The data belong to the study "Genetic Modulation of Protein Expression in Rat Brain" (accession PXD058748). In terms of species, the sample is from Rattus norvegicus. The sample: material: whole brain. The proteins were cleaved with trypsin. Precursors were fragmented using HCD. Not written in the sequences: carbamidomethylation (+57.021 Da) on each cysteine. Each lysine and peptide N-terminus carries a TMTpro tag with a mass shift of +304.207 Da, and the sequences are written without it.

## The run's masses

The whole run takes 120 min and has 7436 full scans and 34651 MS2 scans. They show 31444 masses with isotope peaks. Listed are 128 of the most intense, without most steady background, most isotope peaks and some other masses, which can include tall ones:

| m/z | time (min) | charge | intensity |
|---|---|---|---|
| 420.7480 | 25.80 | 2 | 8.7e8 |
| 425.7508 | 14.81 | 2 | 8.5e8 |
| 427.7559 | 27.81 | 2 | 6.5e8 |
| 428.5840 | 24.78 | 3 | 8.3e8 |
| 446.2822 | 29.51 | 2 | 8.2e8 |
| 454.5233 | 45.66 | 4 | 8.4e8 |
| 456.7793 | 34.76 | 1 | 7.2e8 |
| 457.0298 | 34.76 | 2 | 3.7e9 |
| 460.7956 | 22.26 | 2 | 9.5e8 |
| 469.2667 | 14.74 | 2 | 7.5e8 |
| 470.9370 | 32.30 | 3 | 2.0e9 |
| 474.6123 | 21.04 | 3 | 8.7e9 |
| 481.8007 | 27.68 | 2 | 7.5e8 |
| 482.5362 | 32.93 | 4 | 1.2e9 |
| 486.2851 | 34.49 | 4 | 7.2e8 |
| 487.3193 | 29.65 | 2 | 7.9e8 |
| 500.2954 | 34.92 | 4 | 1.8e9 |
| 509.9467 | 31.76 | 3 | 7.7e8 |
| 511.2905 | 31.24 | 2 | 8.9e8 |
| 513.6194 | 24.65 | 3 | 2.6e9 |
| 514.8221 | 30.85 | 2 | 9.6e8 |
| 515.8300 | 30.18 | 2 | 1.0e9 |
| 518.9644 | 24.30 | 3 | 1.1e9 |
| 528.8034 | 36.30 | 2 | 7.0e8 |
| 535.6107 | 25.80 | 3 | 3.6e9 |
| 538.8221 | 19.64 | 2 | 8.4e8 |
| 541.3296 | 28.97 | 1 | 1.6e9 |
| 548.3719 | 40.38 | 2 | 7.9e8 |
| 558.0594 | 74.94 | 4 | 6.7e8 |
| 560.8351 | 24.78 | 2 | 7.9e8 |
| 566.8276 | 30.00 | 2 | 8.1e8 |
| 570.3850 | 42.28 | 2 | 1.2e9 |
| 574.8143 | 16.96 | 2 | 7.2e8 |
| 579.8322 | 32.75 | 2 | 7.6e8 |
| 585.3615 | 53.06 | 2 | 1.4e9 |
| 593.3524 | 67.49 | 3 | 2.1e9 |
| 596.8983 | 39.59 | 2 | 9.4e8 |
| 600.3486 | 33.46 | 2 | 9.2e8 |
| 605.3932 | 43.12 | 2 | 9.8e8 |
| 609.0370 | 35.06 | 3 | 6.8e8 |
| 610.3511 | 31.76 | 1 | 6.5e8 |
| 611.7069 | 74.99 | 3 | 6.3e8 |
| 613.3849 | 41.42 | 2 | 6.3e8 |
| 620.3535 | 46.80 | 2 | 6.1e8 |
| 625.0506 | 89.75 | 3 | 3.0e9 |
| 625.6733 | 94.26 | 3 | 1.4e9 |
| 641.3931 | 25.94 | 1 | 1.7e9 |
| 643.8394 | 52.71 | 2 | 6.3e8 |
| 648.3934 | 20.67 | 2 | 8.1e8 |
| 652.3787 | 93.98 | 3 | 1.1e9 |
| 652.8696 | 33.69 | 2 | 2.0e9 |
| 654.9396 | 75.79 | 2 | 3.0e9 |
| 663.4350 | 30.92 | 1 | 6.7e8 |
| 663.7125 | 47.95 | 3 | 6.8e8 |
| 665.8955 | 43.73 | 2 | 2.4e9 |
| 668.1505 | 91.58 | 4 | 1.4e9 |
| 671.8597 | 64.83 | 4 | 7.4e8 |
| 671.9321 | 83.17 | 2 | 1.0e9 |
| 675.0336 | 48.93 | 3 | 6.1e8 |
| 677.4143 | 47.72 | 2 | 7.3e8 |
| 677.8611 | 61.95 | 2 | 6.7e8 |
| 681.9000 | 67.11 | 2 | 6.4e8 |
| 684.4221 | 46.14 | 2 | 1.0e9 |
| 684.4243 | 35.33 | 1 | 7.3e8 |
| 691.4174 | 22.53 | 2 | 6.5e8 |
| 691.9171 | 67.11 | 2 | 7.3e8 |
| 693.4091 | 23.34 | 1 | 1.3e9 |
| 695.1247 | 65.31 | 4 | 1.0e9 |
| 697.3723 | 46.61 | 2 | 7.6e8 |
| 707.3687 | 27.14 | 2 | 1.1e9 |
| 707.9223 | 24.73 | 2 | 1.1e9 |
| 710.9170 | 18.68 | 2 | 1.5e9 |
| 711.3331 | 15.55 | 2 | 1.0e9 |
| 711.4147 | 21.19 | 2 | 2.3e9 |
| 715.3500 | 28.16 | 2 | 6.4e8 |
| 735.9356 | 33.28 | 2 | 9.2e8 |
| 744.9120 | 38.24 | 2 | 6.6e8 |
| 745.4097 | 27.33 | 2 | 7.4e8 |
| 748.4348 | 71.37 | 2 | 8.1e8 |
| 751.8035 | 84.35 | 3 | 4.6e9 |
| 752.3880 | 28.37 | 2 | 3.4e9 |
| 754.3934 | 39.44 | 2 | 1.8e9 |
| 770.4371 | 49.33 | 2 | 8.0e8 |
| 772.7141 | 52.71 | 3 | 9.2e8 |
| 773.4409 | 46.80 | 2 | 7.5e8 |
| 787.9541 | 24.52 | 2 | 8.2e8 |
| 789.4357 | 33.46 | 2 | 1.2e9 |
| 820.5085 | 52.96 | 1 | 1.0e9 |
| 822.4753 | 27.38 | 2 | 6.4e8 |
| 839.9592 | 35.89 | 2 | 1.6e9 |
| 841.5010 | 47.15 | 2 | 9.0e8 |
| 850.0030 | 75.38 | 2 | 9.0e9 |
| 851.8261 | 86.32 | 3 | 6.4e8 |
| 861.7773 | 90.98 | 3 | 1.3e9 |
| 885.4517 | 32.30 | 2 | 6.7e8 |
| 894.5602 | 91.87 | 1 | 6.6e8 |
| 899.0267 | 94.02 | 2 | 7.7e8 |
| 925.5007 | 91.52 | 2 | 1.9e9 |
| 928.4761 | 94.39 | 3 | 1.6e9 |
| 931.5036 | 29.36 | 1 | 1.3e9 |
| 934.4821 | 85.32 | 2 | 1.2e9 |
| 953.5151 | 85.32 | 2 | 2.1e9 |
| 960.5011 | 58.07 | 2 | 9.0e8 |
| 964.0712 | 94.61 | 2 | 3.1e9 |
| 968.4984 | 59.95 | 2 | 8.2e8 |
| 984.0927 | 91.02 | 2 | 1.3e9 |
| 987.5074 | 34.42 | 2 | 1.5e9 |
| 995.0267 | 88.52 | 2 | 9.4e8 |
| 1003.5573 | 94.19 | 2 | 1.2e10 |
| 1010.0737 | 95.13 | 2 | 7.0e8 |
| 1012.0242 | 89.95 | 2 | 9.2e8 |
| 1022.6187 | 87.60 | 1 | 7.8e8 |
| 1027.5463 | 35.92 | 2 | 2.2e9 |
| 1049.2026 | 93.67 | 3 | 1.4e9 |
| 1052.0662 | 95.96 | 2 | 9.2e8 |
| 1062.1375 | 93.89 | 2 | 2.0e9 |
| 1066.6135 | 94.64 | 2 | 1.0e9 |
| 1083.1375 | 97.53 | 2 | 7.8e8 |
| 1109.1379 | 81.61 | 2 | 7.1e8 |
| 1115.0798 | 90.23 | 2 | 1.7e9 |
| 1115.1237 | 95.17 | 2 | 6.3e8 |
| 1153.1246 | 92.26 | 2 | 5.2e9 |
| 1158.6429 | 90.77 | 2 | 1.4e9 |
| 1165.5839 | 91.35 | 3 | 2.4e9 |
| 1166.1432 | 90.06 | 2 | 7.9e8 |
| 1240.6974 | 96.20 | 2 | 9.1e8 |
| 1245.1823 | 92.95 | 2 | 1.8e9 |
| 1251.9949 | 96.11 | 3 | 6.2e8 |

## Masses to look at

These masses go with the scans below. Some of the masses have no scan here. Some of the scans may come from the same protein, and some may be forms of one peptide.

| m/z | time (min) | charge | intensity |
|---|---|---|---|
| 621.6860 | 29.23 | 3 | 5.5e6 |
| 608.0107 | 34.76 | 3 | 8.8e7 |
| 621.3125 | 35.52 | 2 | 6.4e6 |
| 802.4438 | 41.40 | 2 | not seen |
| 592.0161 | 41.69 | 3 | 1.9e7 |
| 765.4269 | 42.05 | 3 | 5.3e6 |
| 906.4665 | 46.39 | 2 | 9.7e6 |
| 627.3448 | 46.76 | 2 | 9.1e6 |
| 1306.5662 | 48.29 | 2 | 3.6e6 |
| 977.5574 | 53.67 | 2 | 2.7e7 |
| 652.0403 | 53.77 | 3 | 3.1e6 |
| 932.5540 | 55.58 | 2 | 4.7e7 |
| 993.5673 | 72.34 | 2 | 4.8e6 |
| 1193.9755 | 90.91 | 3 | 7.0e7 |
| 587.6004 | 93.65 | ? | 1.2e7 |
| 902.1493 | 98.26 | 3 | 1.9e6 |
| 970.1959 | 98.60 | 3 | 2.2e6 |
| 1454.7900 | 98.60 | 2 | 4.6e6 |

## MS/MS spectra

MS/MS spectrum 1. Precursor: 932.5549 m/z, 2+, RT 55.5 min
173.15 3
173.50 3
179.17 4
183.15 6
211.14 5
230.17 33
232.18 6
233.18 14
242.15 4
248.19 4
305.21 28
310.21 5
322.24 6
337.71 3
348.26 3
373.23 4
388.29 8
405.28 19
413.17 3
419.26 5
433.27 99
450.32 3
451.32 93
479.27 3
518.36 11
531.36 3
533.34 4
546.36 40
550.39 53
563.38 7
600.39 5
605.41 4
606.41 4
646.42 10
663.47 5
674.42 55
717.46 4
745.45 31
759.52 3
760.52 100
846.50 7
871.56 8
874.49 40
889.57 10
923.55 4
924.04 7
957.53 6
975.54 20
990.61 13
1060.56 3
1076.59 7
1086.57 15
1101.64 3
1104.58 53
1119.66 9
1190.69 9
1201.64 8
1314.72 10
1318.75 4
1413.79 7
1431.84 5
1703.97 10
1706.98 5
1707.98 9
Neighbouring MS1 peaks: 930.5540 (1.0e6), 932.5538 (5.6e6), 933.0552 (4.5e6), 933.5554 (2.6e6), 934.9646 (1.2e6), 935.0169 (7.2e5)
Assigned peaks: 183.15 (PI-CO internal), 211.14 (PI internal), 242.15 (LQ internal), 305.21 (cleaved tag), 310.21 (PIV internal), 405.28 (a1), 433.27 (b1), 451.32 (y1), 518.36 (a2), 546.36 (b2), 550.39 (y2), 646.42 (a3), 663.47 (y3), 674.42 (b3), 717.46 (a4), 745.45 (b4), 760.52 (y4), 846.50 (a5), 871.56 (y5-H2O), 874.49 (b5), 889.57 (y5), 923.55 (precursor-H2O++), 924.04 (precursor-NH3++), 957.53 (b6-H2O), 975.54 (b6), 990.61 (y6), 1076.59 (a7), 1086.57 (b7-H2O), 1101.64 (y7-H2O), 1104.58 (b7), 1119.66 (y7), 1190.69 (y8), 1201.64 (b8), 1314.72 (b9), 1318.75 (y9), 1413.79 (b10), 1431.84 (y10)
ID: QLQAETEPIVK
Match probability: 99%
Protein: Eukaryotic translation initiation factor 3 subunit E (Eif3e, Q641X8)

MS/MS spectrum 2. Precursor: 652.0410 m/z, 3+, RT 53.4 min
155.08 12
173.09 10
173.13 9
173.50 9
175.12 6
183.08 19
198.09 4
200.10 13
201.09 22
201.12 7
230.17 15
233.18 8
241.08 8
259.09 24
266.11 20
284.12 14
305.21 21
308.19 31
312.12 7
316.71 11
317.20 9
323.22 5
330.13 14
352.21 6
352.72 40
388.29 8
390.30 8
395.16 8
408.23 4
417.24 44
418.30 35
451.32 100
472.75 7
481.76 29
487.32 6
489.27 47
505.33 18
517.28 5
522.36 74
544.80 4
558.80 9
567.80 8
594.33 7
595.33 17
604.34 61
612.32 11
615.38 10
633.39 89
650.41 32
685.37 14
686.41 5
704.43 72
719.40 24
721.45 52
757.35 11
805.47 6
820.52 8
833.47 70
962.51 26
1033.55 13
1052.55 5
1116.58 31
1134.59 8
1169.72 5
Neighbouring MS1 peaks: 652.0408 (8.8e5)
Assigned peaks: 155.08 (AT-H2O internal), 173.09 (AT internal), 173.13 (TV-CO internal), 183.08 (AE-H2O internal), 200.10 (QA internal), 201.09 (AE internal), 201.12 (TV internal), 241.08 (EE-H2O internal), 259.09 (EE internal), 305.21 (cleaved tag), 312.12 (AEE-H2O internal), 317.20 (y3-NH3++), 330.13 (AEE internal), 352.72 (y4-NH3++), 390.30 (a1), 418.30 (b1), 451.32 (y1), 487.32 (b2-H2O), 505.33 (b2), 522.36 (y2), 615.38 (b3-H2O), 633.39 (b3), 650.41 (y3), 686.41 (b4-H2O), 704.43 (b4), 721.45 (y4), 805.47 (a5), 820.52 (y5), 833.47 (b5), 962.51 (b6), 1033.55 (b7), 1116.58 (b8-H2O), 1134.59 (b8)
ID: LSQAEEATVAQAK
Match probability: 99%
Protein: A-kinase anchor protein 5 (Akap5, P24587)

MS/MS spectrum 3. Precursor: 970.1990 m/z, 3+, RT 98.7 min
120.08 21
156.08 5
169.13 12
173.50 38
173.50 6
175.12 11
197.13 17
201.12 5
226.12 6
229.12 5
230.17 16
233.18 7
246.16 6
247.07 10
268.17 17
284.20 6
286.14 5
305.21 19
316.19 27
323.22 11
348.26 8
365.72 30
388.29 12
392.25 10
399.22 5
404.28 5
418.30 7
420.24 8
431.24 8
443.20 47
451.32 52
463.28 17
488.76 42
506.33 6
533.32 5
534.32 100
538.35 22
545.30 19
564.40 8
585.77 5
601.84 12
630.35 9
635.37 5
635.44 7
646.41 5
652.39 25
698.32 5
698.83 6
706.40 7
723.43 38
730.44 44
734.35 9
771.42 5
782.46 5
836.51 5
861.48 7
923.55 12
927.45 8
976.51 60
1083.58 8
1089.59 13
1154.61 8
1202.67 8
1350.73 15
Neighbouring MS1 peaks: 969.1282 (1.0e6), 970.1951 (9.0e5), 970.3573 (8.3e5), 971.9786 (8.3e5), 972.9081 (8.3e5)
Assigned peaks: 169.13 (PV-CO internal), 197.13 (PV internal), 201.12 (SI internal), 229.12 (DL internal), 247.07 (MD internal), 268.17 (APV internal), 284.20 (LLG internal), 286.14 (GLD internal), 305.21 (cleaved tag), 392.25 (b1), 399.22 (DLLG internal), 443.20 (PVMD internal), 451.32 (y1), 463.28 (b2), 506.33 (a3), 534.32 (b3), 538.35 (y2), 635.37 (y3-NH3), 652.39 (y3), 706.40 (y4-NH3), 723.43 (y4), 730.44 (b5), 836.51 (y5), 861.48 (b6), 923.55 (y6), 976.51 (b7), 1083.58 (y7), 1089.59 (b8), 1154.61 (y8), 1202.67 (b9), 1350.73 (y10)
ID: SAAPVMDLLGLDAPVACSIANSK
Match probability: 99%
Protein: Smap2 protein (Smap2, B1WBX6)

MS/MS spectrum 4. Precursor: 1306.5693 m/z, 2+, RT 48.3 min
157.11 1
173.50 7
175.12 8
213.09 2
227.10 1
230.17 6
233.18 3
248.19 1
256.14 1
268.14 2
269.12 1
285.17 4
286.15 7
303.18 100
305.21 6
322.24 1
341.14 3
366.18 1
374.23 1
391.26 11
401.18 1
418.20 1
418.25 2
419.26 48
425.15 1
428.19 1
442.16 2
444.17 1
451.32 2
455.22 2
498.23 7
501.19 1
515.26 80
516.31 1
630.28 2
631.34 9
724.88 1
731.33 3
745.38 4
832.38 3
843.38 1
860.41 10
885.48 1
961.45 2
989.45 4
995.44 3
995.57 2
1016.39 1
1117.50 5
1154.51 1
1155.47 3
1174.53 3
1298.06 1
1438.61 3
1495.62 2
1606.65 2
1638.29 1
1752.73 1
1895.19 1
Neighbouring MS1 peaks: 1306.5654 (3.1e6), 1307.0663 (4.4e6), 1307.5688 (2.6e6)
Assigned peaks: 157.11 (y1-H2O), 175.12 (y1), 213.09 (PD internal), 285.17 (y2-H2O), 286.15 (y2-NH3), 303.18 (y2), 305.21 (cleaved tag), 341.14 (PDQ internal), 391.26 (a1), 401.18 (y3-NH3), 418.20 (y3), 419.26 (b1), 425.15 (CYT internal), 442.16 (PDND internal), 444.17 (PWC internal), 498.23 (y4-NH3), 501.19 (GPWC internal), 515.26 (y4), 516.31 (b2), 630.28 (y5), 631.34 (b3), 731.33 (y6), 745.38 (b4), 832.38 (y7), 843.38 (b5-NH3), 860.41 (b5), 961.45 (a6), 989.45 (b6), 995.44 (y8), 1117.50 (b7), 1155.47 (y9), 1174.53 (b8), 1298.06 (precursor-NH3++), 1438.61 (y11), 1495.62 (y12), 1606.65 (y13-NH3), 1752.73 (y14)
ID: NPDNDEQGPWCYTTDPDQR
Match probability: 99%
Protein: Plasminogen (Plg, Q01177)

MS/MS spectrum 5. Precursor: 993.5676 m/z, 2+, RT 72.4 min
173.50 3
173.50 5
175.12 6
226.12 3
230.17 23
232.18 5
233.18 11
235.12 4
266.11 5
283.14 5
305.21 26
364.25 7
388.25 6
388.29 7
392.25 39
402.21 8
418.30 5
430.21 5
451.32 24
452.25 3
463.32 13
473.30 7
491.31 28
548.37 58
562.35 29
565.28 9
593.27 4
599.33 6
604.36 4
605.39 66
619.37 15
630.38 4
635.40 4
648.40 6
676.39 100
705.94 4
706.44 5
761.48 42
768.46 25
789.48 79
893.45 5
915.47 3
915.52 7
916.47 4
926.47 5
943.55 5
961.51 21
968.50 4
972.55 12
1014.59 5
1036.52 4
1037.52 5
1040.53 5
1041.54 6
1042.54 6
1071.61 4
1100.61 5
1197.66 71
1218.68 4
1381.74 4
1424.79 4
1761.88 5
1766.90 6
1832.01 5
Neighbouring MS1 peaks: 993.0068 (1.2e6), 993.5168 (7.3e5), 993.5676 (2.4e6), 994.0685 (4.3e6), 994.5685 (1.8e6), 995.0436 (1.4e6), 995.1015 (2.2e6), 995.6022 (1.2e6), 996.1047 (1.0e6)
Assigned peaks: 226.12 (PGA internal), 283.14 (PGAG internal), 305.21 (cleaved tag), 364.25 (a1), 392.25 (b1), 430.21 (PGAGF internal), 451.32 (y1), 463.32 (a2), 473.30 (b2-H2O), 491.31 (b2), 548.37 (y2), 562.35 (b3), 593.27 (PGAGFY internal), 599.33 (y9++), 605.39 (y3), 619.37 (b4), 648.40 (a5), 676.39 (b5), 761.48 (a6), 768.46 (y4), 789.48 (b6), 915.52 (y5), 943.55 (b8), 972.55 (y6), 1014.59 (b9), 1071.61 (b10), 1100.61 (y8), 1197.66 (y9), 1218.68 (b11), 1381.74 (b12), 1424.79 (y12)
ID: SVAGGIPGAGFYGPK
Match probability: 99%
Protein: Ryanodine receptor 2 (Ryr2, B0LPN4)

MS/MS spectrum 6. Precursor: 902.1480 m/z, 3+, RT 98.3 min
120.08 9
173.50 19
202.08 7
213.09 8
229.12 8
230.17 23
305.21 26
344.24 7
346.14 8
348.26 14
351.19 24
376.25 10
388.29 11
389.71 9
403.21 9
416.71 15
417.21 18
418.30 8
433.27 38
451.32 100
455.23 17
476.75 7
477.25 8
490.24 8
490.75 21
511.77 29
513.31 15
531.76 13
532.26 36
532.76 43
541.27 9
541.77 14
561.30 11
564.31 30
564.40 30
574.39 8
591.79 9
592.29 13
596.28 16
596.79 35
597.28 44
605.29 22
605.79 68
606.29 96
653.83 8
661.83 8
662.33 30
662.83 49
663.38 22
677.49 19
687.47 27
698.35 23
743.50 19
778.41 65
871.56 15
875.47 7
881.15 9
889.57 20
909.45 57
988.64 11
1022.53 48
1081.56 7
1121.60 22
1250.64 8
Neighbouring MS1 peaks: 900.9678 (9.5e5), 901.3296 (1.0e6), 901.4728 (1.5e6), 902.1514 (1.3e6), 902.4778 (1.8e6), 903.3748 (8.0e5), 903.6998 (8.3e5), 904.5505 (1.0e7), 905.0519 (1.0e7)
Assigned peaks: 305.21 (cleaved tag), 346.14 (MVD internal), 433.27 (b1), 451.32 (y1), 564.31 (b2), 564.40 (y2), 663.38 (b3), 677.49 (y3), 778.41 (b4), 889.57 (y5-CH4SO), 909.45 (b5), 988.64 (y6-CH4SO), 1022.53 (b6), 1121.60 (b7), 1250.64 (b8)
ID: QMVDMLVESSNNVEM(+15.99)ILK
Match probability: 99%
Protein: Ryanodine receptor 2 (Ryr2, B0LPN4)

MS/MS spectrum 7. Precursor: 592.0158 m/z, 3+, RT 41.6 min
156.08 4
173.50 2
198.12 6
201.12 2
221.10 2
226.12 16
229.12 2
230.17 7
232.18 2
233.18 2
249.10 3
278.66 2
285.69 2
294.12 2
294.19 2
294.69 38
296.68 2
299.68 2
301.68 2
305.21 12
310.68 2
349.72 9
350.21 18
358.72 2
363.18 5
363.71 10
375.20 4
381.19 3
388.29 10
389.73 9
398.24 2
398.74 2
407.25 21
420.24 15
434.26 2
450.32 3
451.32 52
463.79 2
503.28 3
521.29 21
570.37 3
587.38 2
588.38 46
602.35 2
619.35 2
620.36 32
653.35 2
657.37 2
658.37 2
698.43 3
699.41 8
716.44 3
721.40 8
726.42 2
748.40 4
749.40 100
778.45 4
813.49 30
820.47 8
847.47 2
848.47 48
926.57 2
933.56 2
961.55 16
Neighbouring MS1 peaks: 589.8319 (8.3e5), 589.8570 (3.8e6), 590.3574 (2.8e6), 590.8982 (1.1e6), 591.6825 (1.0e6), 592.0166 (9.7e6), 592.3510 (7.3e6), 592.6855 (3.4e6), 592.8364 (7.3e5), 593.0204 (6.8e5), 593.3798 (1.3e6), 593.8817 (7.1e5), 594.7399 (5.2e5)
Assigned peaks: 198.12 (PQ-CO internal), 201.12 (TV internal), 226.12 (PQ internal), 229.12 (VE internal), 294.69 (y2++), 305.21 (cleaved tag), 350.21 (y3-NH3++), 358.72 (y3++), 363.18 (PQH internal), 398.74 (y4-NH3++), 407.25 (y4++), 420.24 (b1), 451.32 (y1), 463.79 (y5++), 503.28 (b2-H2O), 521.29 (b2), 570.37 (y2-H2O), 588.38 (y2), 602.35 (b3-H2O), 620.36 (b3), 698.43 (y3-H2O), 699.41 (y3-NH3), 716.44 (y3), 721.40 (a4), 749.40 (b4), 813.49 (y4), 820.47 (a5), 848.47 (b5), 926.57 (y5), 933.56 (a6), 961.55 (b6)
ID: DTVEVLPQHK
Match probability: 99%
Protein: Acyl-CoA dehydrogenase family member 11 (Acad11, B3DMA2)

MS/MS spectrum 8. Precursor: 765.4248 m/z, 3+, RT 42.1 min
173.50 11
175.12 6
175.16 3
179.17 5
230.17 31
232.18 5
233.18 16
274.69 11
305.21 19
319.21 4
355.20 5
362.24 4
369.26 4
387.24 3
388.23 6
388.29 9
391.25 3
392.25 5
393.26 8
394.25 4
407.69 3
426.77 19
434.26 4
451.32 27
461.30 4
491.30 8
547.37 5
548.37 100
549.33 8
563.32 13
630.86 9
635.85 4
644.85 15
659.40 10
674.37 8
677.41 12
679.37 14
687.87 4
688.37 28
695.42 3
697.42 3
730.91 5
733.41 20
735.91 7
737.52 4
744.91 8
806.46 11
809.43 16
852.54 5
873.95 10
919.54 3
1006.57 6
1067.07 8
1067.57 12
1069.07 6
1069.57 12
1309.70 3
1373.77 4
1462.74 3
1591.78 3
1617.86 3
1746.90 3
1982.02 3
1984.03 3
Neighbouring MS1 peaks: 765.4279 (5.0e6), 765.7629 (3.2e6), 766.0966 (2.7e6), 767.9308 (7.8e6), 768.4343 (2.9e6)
Assigned peaks: 274.69 (y2++), 305.21 (cleaved tag), 369.26 (b1++), 426.77 (b2++), 451.32 (y1), 491.30 (b3++), 548.37 (y2), 563.32 (b5++), 635.85 (b6-H2O++), 644.85 (b6++), 659.40 (y3-H2O), 677.41 (y3), 679.37 (b7-H2O++), 688.37 (b7++), 735.91 (b8-H2O++), 737.52 (b1), 744.91 (b8++), 806.46 (y4), 809.43 (b9++), 852.54 (b2), 873.95 (b10++), 919.54 (y5), 1006.57 (y6), 1617.86 (b9), 1746.90 (b10)
ID: KDEGSYSLEEPK
Match probability: 99%
Protein: Syndecan-1 (Sdc1, P26260)

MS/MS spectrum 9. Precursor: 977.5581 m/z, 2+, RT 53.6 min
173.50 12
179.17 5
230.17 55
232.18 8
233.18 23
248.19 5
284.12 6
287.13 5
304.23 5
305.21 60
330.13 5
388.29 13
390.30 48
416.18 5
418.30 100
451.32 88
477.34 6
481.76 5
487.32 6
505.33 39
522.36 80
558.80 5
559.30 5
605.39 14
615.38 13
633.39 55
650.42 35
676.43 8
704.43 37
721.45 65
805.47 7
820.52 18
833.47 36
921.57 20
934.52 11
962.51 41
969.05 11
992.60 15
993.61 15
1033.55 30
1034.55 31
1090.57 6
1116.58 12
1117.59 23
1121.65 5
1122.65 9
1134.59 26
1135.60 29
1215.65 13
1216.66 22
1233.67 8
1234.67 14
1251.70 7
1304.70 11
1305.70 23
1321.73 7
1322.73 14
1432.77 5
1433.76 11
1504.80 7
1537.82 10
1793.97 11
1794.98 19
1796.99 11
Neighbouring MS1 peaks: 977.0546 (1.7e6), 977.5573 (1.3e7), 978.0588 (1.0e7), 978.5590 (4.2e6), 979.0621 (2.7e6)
Same neutral mass as scan 2, in a different charge state and at about the same time. Shared peaks include that scan's b6, b7, b8, y1, y2, y3, y4 and y5.
Assigned peaks: 287.13 (SQA internal), 305.21 (cleaved tag), 330.13 (AEE internal), 390.30 (a1), 416.18 (SQAE internal), 418.30 (b1), 451.32 (y1), 477.34 (a2), 487.32 (b2-H2O), 505.33 (b2), 522.36 (y2), 605.39 (a3), 615.38 (b3-H2O), 633.39 (b3), 650.42 (y3), 676.43 (a4), 704.43 (b4), 721.45 (y4), 805.47 (a5), 820.52 (y5), 833.47 (b5), 921.57 (y6), 934.52 (a6), 962.51 (b6), 969.05 (precursor-NH3++), 992.60 (y7), 993.61 (y7 13C), 1033.55 (b7), 1034.55 (b7 13C), 1116.58 (b8-H2O), 1121.65 (y8), 1134.59 (b8), 1135.60 (b8 13C), 1215.65 (b9-H2O), 1233.67 (b9), 1304.70 (b10), 1321.73 (y10), 1432.77 (b11)
ID: LSQAEEATVAQAK
Match probability: 99%
Protein: A-kinase anchor protein 5 (Akap5, P24587)

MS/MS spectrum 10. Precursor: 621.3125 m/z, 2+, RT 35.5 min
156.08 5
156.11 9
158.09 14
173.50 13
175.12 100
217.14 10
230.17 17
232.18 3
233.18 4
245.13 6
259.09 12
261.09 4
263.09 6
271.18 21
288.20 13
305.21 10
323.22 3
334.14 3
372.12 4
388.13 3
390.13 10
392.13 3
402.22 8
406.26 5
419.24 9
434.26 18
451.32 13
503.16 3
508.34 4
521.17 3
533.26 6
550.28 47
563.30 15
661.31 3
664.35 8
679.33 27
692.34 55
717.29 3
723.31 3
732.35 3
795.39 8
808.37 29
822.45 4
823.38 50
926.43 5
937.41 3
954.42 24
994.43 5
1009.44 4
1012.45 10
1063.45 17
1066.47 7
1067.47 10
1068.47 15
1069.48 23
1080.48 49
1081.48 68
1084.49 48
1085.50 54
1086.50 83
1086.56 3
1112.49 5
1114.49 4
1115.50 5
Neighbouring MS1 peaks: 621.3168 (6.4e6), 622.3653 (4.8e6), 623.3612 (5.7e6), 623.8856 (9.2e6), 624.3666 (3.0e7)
Assigned peaks: 158.09 (y1-NH3), 175.12 (y1), 217.14 (MI-CO internal), 245.13 (MI internal), 259.09 (EE internal), 261.09 (EM internal), 263.09 (MM internal), 271.18 (y2-NH3), 288.20 (y2), 305.21 (cleaved tag), 372.12 (EEM-H2O internal), 390.13 (EEM internal), 392.13 (EMM internal), 402.22 (y3-NH3), 406.26 (a1), 419.24 (y3), 434.26 (b1), 521.17 (EEMM internal), 533.26 (y4-NH3), 550.28 (y4), 563.30 (b2), 661.31 (y5-H2O), 664.35 (a3), 679.33 (y5), 692.34 (b3), 795.39 (a4), 808.37 (y6), 823.38 (b4), 926.43 (a5), 954.42 (b5)
ID: EEEMMIR
Match probability: 99%
Protein: Splicing factor proline and glutamine rich (Sfpq, A0ABZ3NND6)

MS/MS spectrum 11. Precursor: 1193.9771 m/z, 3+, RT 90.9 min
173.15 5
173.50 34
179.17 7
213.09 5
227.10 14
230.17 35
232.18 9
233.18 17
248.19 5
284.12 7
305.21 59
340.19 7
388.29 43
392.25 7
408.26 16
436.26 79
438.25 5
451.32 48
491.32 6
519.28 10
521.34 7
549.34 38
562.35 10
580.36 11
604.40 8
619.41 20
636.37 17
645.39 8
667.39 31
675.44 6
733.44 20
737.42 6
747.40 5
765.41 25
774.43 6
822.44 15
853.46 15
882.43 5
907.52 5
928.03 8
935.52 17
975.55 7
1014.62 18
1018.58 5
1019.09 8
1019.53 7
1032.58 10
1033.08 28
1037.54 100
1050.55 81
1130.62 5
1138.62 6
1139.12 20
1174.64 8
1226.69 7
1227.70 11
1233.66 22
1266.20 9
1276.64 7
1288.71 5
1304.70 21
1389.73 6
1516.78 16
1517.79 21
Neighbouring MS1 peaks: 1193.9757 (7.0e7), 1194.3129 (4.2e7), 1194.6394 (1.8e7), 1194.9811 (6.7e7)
Assigned peaks: 213.09 (DP internal), 227.10 (PE internal), 284.12 (PDA internal), 305.21 (cleaved tag), 340.19 (PEL internal), 408.26 (a1), 436.26 (b1), 451.32 (y1), 519.28 (y7++), 521.34 (a2), 549.34 (b2), 562.35 (y2-H2O), 580.36 (y2), 636.37 (b3), 645.39 (KPD internal), 667.39 (y3), 675.44 (LEK internal), 737.42 (a4), 747.40 (b4-H2O), 765.41 (b4), 774.43 (EKPD internal), 822.44 (b5), 853.46 (y5), 907.52 (a6), 935.52 (b6), 1014.62 (PELLEK internal), 1019.53 (y7-H2O), 1032.58 (b13++), 1037.54 (y7), 1050.55 (b7), 1138.62 (b15++), 1233.66 (y9), 1276.64 (b9), 1304.70 (y10), 1389.73 (b10), 1516.78 (y12), 1517.79 (y12 13C)
ID: MISEGLDPELLEKPDAPVPSGESEK
Match probability: 99%
Protein: WASH complex subunit 3 (Washc3, D3ZKX1)

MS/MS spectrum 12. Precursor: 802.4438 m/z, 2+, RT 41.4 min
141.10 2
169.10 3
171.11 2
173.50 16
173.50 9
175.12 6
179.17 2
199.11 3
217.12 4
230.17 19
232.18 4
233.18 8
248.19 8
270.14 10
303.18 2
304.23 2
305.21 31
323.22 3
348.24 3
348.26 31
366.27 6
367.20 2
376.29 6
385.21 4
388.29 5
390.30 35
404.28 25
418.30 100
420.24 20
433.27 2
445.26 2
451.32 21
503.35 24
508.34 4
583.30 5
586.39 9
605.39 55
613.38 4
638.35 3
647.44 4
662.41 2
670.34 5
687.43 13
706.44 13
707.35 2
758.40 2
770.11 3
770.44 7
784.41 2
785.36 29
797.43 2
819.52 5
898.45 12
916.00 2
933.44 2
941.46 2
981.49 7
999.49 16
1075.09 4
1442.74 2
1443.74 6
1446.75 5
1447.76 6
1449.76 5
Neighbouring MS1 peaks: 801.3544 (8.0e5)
Assigned peaks: 305.21 (cleaved tag), 420.24 (b1), 451.32 (y1), 508.34 (y2), 583.30 (b2), 605.39 (y3), 670.34 (b3), 706.44 (y4), 785.36 (b4), 819.52 (y5), 898.45 (b5), 981.49 (b6-H2O), 999.49 (b6)
ID: DYSDITPGK
Match probability: 99%
Protein: Transcription initiation factor IIE subunit beta (Gtf2e2, D3ZCP9)

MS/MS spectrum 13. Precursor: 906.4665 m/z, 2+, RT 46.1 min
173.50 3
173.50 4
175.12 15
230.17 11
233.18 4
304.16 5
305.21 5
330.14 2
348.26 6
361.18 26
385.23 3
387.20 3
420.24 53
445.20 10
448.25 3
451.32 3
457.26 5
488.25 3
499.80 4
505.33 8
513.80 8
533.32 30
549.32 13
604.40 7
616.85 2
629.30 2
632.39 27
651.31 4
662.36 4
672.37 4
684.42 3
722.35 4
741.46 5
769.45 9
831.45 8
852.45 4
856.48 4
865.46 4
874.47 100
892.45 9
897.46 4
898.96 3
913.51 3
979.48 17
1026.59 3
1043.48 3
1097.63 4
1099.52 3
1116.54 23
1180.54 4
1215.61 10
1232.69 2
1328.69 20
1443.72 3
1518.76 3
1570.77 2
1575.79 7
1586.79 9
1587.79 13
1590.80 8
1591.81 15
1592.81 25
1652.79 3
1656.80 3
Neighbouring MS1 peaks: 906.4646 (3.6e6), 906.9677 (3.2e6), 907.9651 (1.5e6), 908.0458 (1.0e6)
Assigned peaks: 175.12 (y1), 304.16 (y2), 305.21 (cleaved tag), 387.20 (y3-CH4SO), 420.24 (b1), 448.25 (b6-H2O++), 457.26 (b6++), 488.25 (y4-CH4SO), 505.33 (a2), 513.80 (b7++), 533.32 (b2), 549.32 (b8++), 604.40 (a3), 632.39 (b3), 651.31 (y5-CH4SO), 672.37 (b10-H2O++), 722.35 (y6-CH4SO), 741.46 (a4), 769.45 (b4), 856.48 (b5), 874.47 (precursor-CH4SO++), 892.45 (y8-CH4SO), 897.46 (precursor-H2O++), 913.51 (b6), 979.48 (y9-CH4SO), 1026.59 (b7), 1043.48 (y9), 1097.63 (b8), 1116.54 (y10-CH4SO), 1180.54 (y10), 1215.61 (y11-CH4SO), 1328.69 (y12-CH4SO)
ID: DIVHSGLAYTM(+15.99)ER
Match probability: 99%
Protein: Glutamate dehydrogenase 1, mitochondrial (Glud1, P10860)

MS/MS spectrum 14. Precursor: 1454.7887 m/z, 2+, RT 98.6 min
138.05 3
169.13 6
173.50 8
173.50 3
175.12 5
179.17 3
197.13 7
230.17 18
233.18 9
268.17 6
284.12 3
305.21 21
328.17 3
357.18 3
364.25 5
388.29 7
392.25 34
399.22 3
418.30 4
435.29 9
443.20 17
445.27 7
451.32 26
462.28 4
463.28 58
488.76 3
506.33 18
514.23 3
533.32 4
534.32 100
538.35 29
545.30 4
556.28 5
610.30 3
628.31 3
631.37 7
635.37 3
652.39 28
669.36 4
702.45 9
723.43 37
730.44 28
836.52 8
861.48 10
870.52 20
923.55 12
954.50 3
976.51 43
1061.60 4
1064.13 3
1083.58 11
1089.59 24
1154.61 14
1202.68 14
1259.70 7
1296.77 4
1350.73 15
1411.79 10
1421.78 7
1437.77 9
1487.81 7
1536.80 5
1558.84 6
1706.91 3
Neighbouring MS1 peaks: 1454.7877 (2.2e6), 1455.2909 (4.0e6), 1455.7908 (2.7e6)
The same neutral mass as scan 3, at another charge and at about the same time. Shared peaks include that scan's y2, y3, y4, y5, y6, y7, y8 and y10.
Assigned peaks: 169.13 (PV-CO internal), 197.13 (PV internal), 268.17 (APV internal), 284.12 (DAP internal), 305.21 (cleaved tag), 328.17 (PVM internal), 357.18 (GLDA internal), 364.25 (a1), 392.25 (b1), 399.22 (DLLG internal), 435.29 (a2), 443.20 (PVMD internal), 445.27 (b2-H2O), 451.32 (y1), 463.28 (b2), 506.33 (a3), 534.32 (b3), 538.35 (y2), 556.28 (PVMDL internal), 628.31 (PVACSI internal), 631.37 (b4), 635.37 (y3-NH3), 652.39 (y3), 669.36 (PVMDLL internal), 702.45 (a5), 723.43 (y4), 730.44 (b5), 836.52 (y5), 861.48 (b6), 923.55 (y6), 976.51 (b7), 1061.60 (a8), 1083.58 (y7), 1089.59 (b8), 1154.61 (y8), 1202.68 (b9), 1259.70 (b10), 1350.73 (y10), 1421.78 (y11), 1487.81 (b12), 1536.80 (y12), 1558.84 (b13), 1706.91 (y14)
ID: SAAPVMDLLGLDAPVACSIANSK
Match probability: 99%
Protein: Smap2 protein (Smap2, B1WBX6)

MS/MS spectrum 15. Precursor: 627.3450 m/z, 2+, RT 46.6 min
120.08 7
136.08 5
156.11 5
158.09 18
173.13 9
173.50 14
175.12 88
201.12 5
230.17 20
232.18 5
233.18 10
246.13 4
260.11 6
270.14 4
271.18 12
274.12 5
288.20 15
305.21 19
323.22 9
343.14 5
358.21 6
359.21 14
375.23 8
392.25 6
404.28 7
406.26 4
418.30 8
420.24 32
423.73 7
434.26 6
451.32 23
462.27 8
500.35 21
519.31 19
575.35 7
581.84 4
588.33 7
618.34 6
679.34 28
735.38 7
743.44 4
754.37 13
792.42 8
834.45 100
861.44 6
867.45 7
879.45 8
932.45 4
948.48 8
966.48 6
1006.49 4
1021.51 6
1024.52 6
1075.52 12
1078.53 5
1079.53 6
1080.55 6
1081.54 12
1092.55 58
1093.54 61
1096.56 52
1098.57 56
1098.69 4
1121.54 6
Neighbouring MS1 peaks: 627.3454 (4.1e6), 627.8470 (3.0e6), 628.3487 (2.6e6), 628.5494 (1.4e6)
Assigned peaks: 158.09 (y1-NH3), 173.13 (LS-CO internal), 175.12 (y1), 201.12 (LS internal), 246.13 (CL-CO internal), 260.11 (VC internal), 271.18 (y2-NH3), 274.12 (CL internal), 288.20 (y2), 305.21 (cleaved tag), 358.21 (y3-NH3), 375.23 (y3), 392.25 (a1), 420.24 (b1), 462.27 (y4), 519.31 (b2), 575.35 (y5), 618.34 (precursor-H2O++), 679.34 (b3), 735.38 (y6), 792.42 (b4), 834.45 (y7), 861.44 (b5-H2O), 879.45 (b5), 948.48 (b6-H2O), 966.48 (b6)
ID: DVCLSSLR
Match probability: 99%
Protein: Disco-interacting protein 2 homolog A (Dip2a, F1LZ43)

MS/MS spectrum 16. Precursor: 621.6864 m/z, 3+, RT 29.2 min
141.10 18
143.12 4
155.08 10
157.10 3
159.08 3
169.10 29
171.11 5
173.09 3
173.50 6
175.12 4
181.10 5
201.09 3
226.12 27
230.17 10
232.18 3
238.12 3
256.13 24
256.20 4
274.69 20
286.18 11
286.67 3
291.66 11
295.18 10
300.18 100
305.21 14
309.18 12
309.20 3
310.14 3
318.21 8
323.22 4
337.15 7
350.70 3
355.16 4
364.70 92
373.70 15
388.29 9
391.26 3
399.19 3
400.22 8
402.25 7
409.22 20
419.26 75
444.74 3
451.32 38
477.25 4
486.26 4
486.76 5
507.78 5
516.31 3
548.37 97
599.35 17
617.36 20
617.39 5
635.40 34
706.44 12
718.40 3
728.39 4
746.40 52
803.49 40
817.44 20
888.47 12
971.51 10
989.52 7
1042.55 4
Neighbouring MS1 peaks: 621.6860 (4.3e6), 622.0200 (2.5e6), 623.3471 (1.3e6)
Assigned peaks: 141.10 (AP-CO internal), 155.08 (AT-H2O internal), 159.08 (AS internal), 169.10 (AP internal), 173.09 (AT internal), 201.09 (EA internal), 238.12 (PAS-H2O internal), 256.13 (PAS internal), 274.69 (y2++), 305.21 (cleaved tag), 309.20 (y3-H2O++), 318.21 (y3++), 391.26 (a1), 399.19 (PTEA internal), 402.25 (y5++), 419.26 (b1), 451.32 (y1), 516.31 (b2), 548.37 (y2), 599.35 (b3-H2O), 617.36 (b3), 617.39 (y3-H2O), 635.40 (y3), 706.44 (y4), 718.40 (a4), 728.39 (b4-H2O), 746.40 (b4), 803.49 (y5), 817.44 (b5), 888.47 (b6), 971.51 (b7-H2O), 989.52 (b7), 1042.55 (b8-H2O)
ID: NPTEAATAPASPK
Match probability: 99%
Protein: Neural cell adhesion molecule 1 (Ncam1, A0A8I6ACD2)

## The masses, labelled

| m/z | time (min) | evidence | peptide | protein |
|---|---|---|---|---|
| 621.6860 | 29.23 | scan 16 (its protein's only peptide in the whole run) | NPTEAATAPASPK | Ncam1 (rests on one peptide) |
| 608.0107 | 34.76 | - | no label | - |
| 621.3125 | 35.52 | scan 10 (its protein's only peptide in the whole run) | EEEMMIR | Sfpq (rests on one peptide) |
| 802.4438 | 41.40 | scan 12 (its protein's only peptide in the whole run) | DYSDITPGK | Gtf2e2 (rests on one peptide) |
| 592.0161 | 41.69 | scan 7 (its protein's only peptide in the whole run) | DTVEVLPQHK | Acad11 (rests on one peptide) |
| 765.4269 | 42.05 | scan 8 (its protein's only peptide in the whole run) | KDEGSYSLEEPK | Sdc1 (rests on one peptide) |
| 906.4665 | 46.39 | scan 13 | DIVHSGLAYTM(+15.99)ER | Glud1 |
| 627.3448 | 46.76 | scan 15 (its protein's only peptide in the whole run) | DVCLSSLR | Dip2a (rests on one peptide) |
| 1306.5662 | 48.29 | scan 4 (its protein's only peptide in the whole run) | NPDNDEQGPWCYTTDPDQR | Plg (rests on one peptide) |
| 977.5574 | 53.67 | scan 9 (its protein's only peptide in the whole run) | LSQAEEATVAQAK | Akap5 (rests on one peptide) |
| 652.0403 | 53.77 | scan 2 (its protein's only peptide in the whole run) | LSQAEEATVAQAK | Akap5 (rests on one peptide) |
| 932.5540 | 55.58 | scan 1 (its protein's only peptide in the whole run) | QLQAETEPIVK | Eif3e (rests on one peptide) |
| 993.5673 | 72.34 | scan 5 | SVAGGIPGAGFYGPK | Ryr2 |
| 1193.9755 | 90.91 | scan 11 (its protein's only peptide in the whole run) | MISEGLDPELLEKPDAPVPSGESEK | Washc3 (rests on one peptide) |
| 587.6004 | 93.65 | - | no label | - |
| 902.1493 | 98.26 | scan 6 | QMVDMLVESSNNVEM(+15.99)ILK | Ryr2 |
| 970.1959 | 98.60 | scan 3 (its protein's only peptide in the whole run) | SAAPVMDLLGLDAPVACSIANSK | Smap2 (rests on one peptide) |
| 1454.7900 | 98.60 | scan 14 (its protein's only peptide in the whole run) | SAAPVMDLLGLDAPVACSIANSK | Smap2 (rests on one peptide) |

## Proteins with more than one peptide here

- Scans 5 and 6: 2 peptides of Ryanodine receptor 2 (Ryr2, B0LPN4). These scans cover residues 1310-1324 and 3986-4003 of its 4955 residues.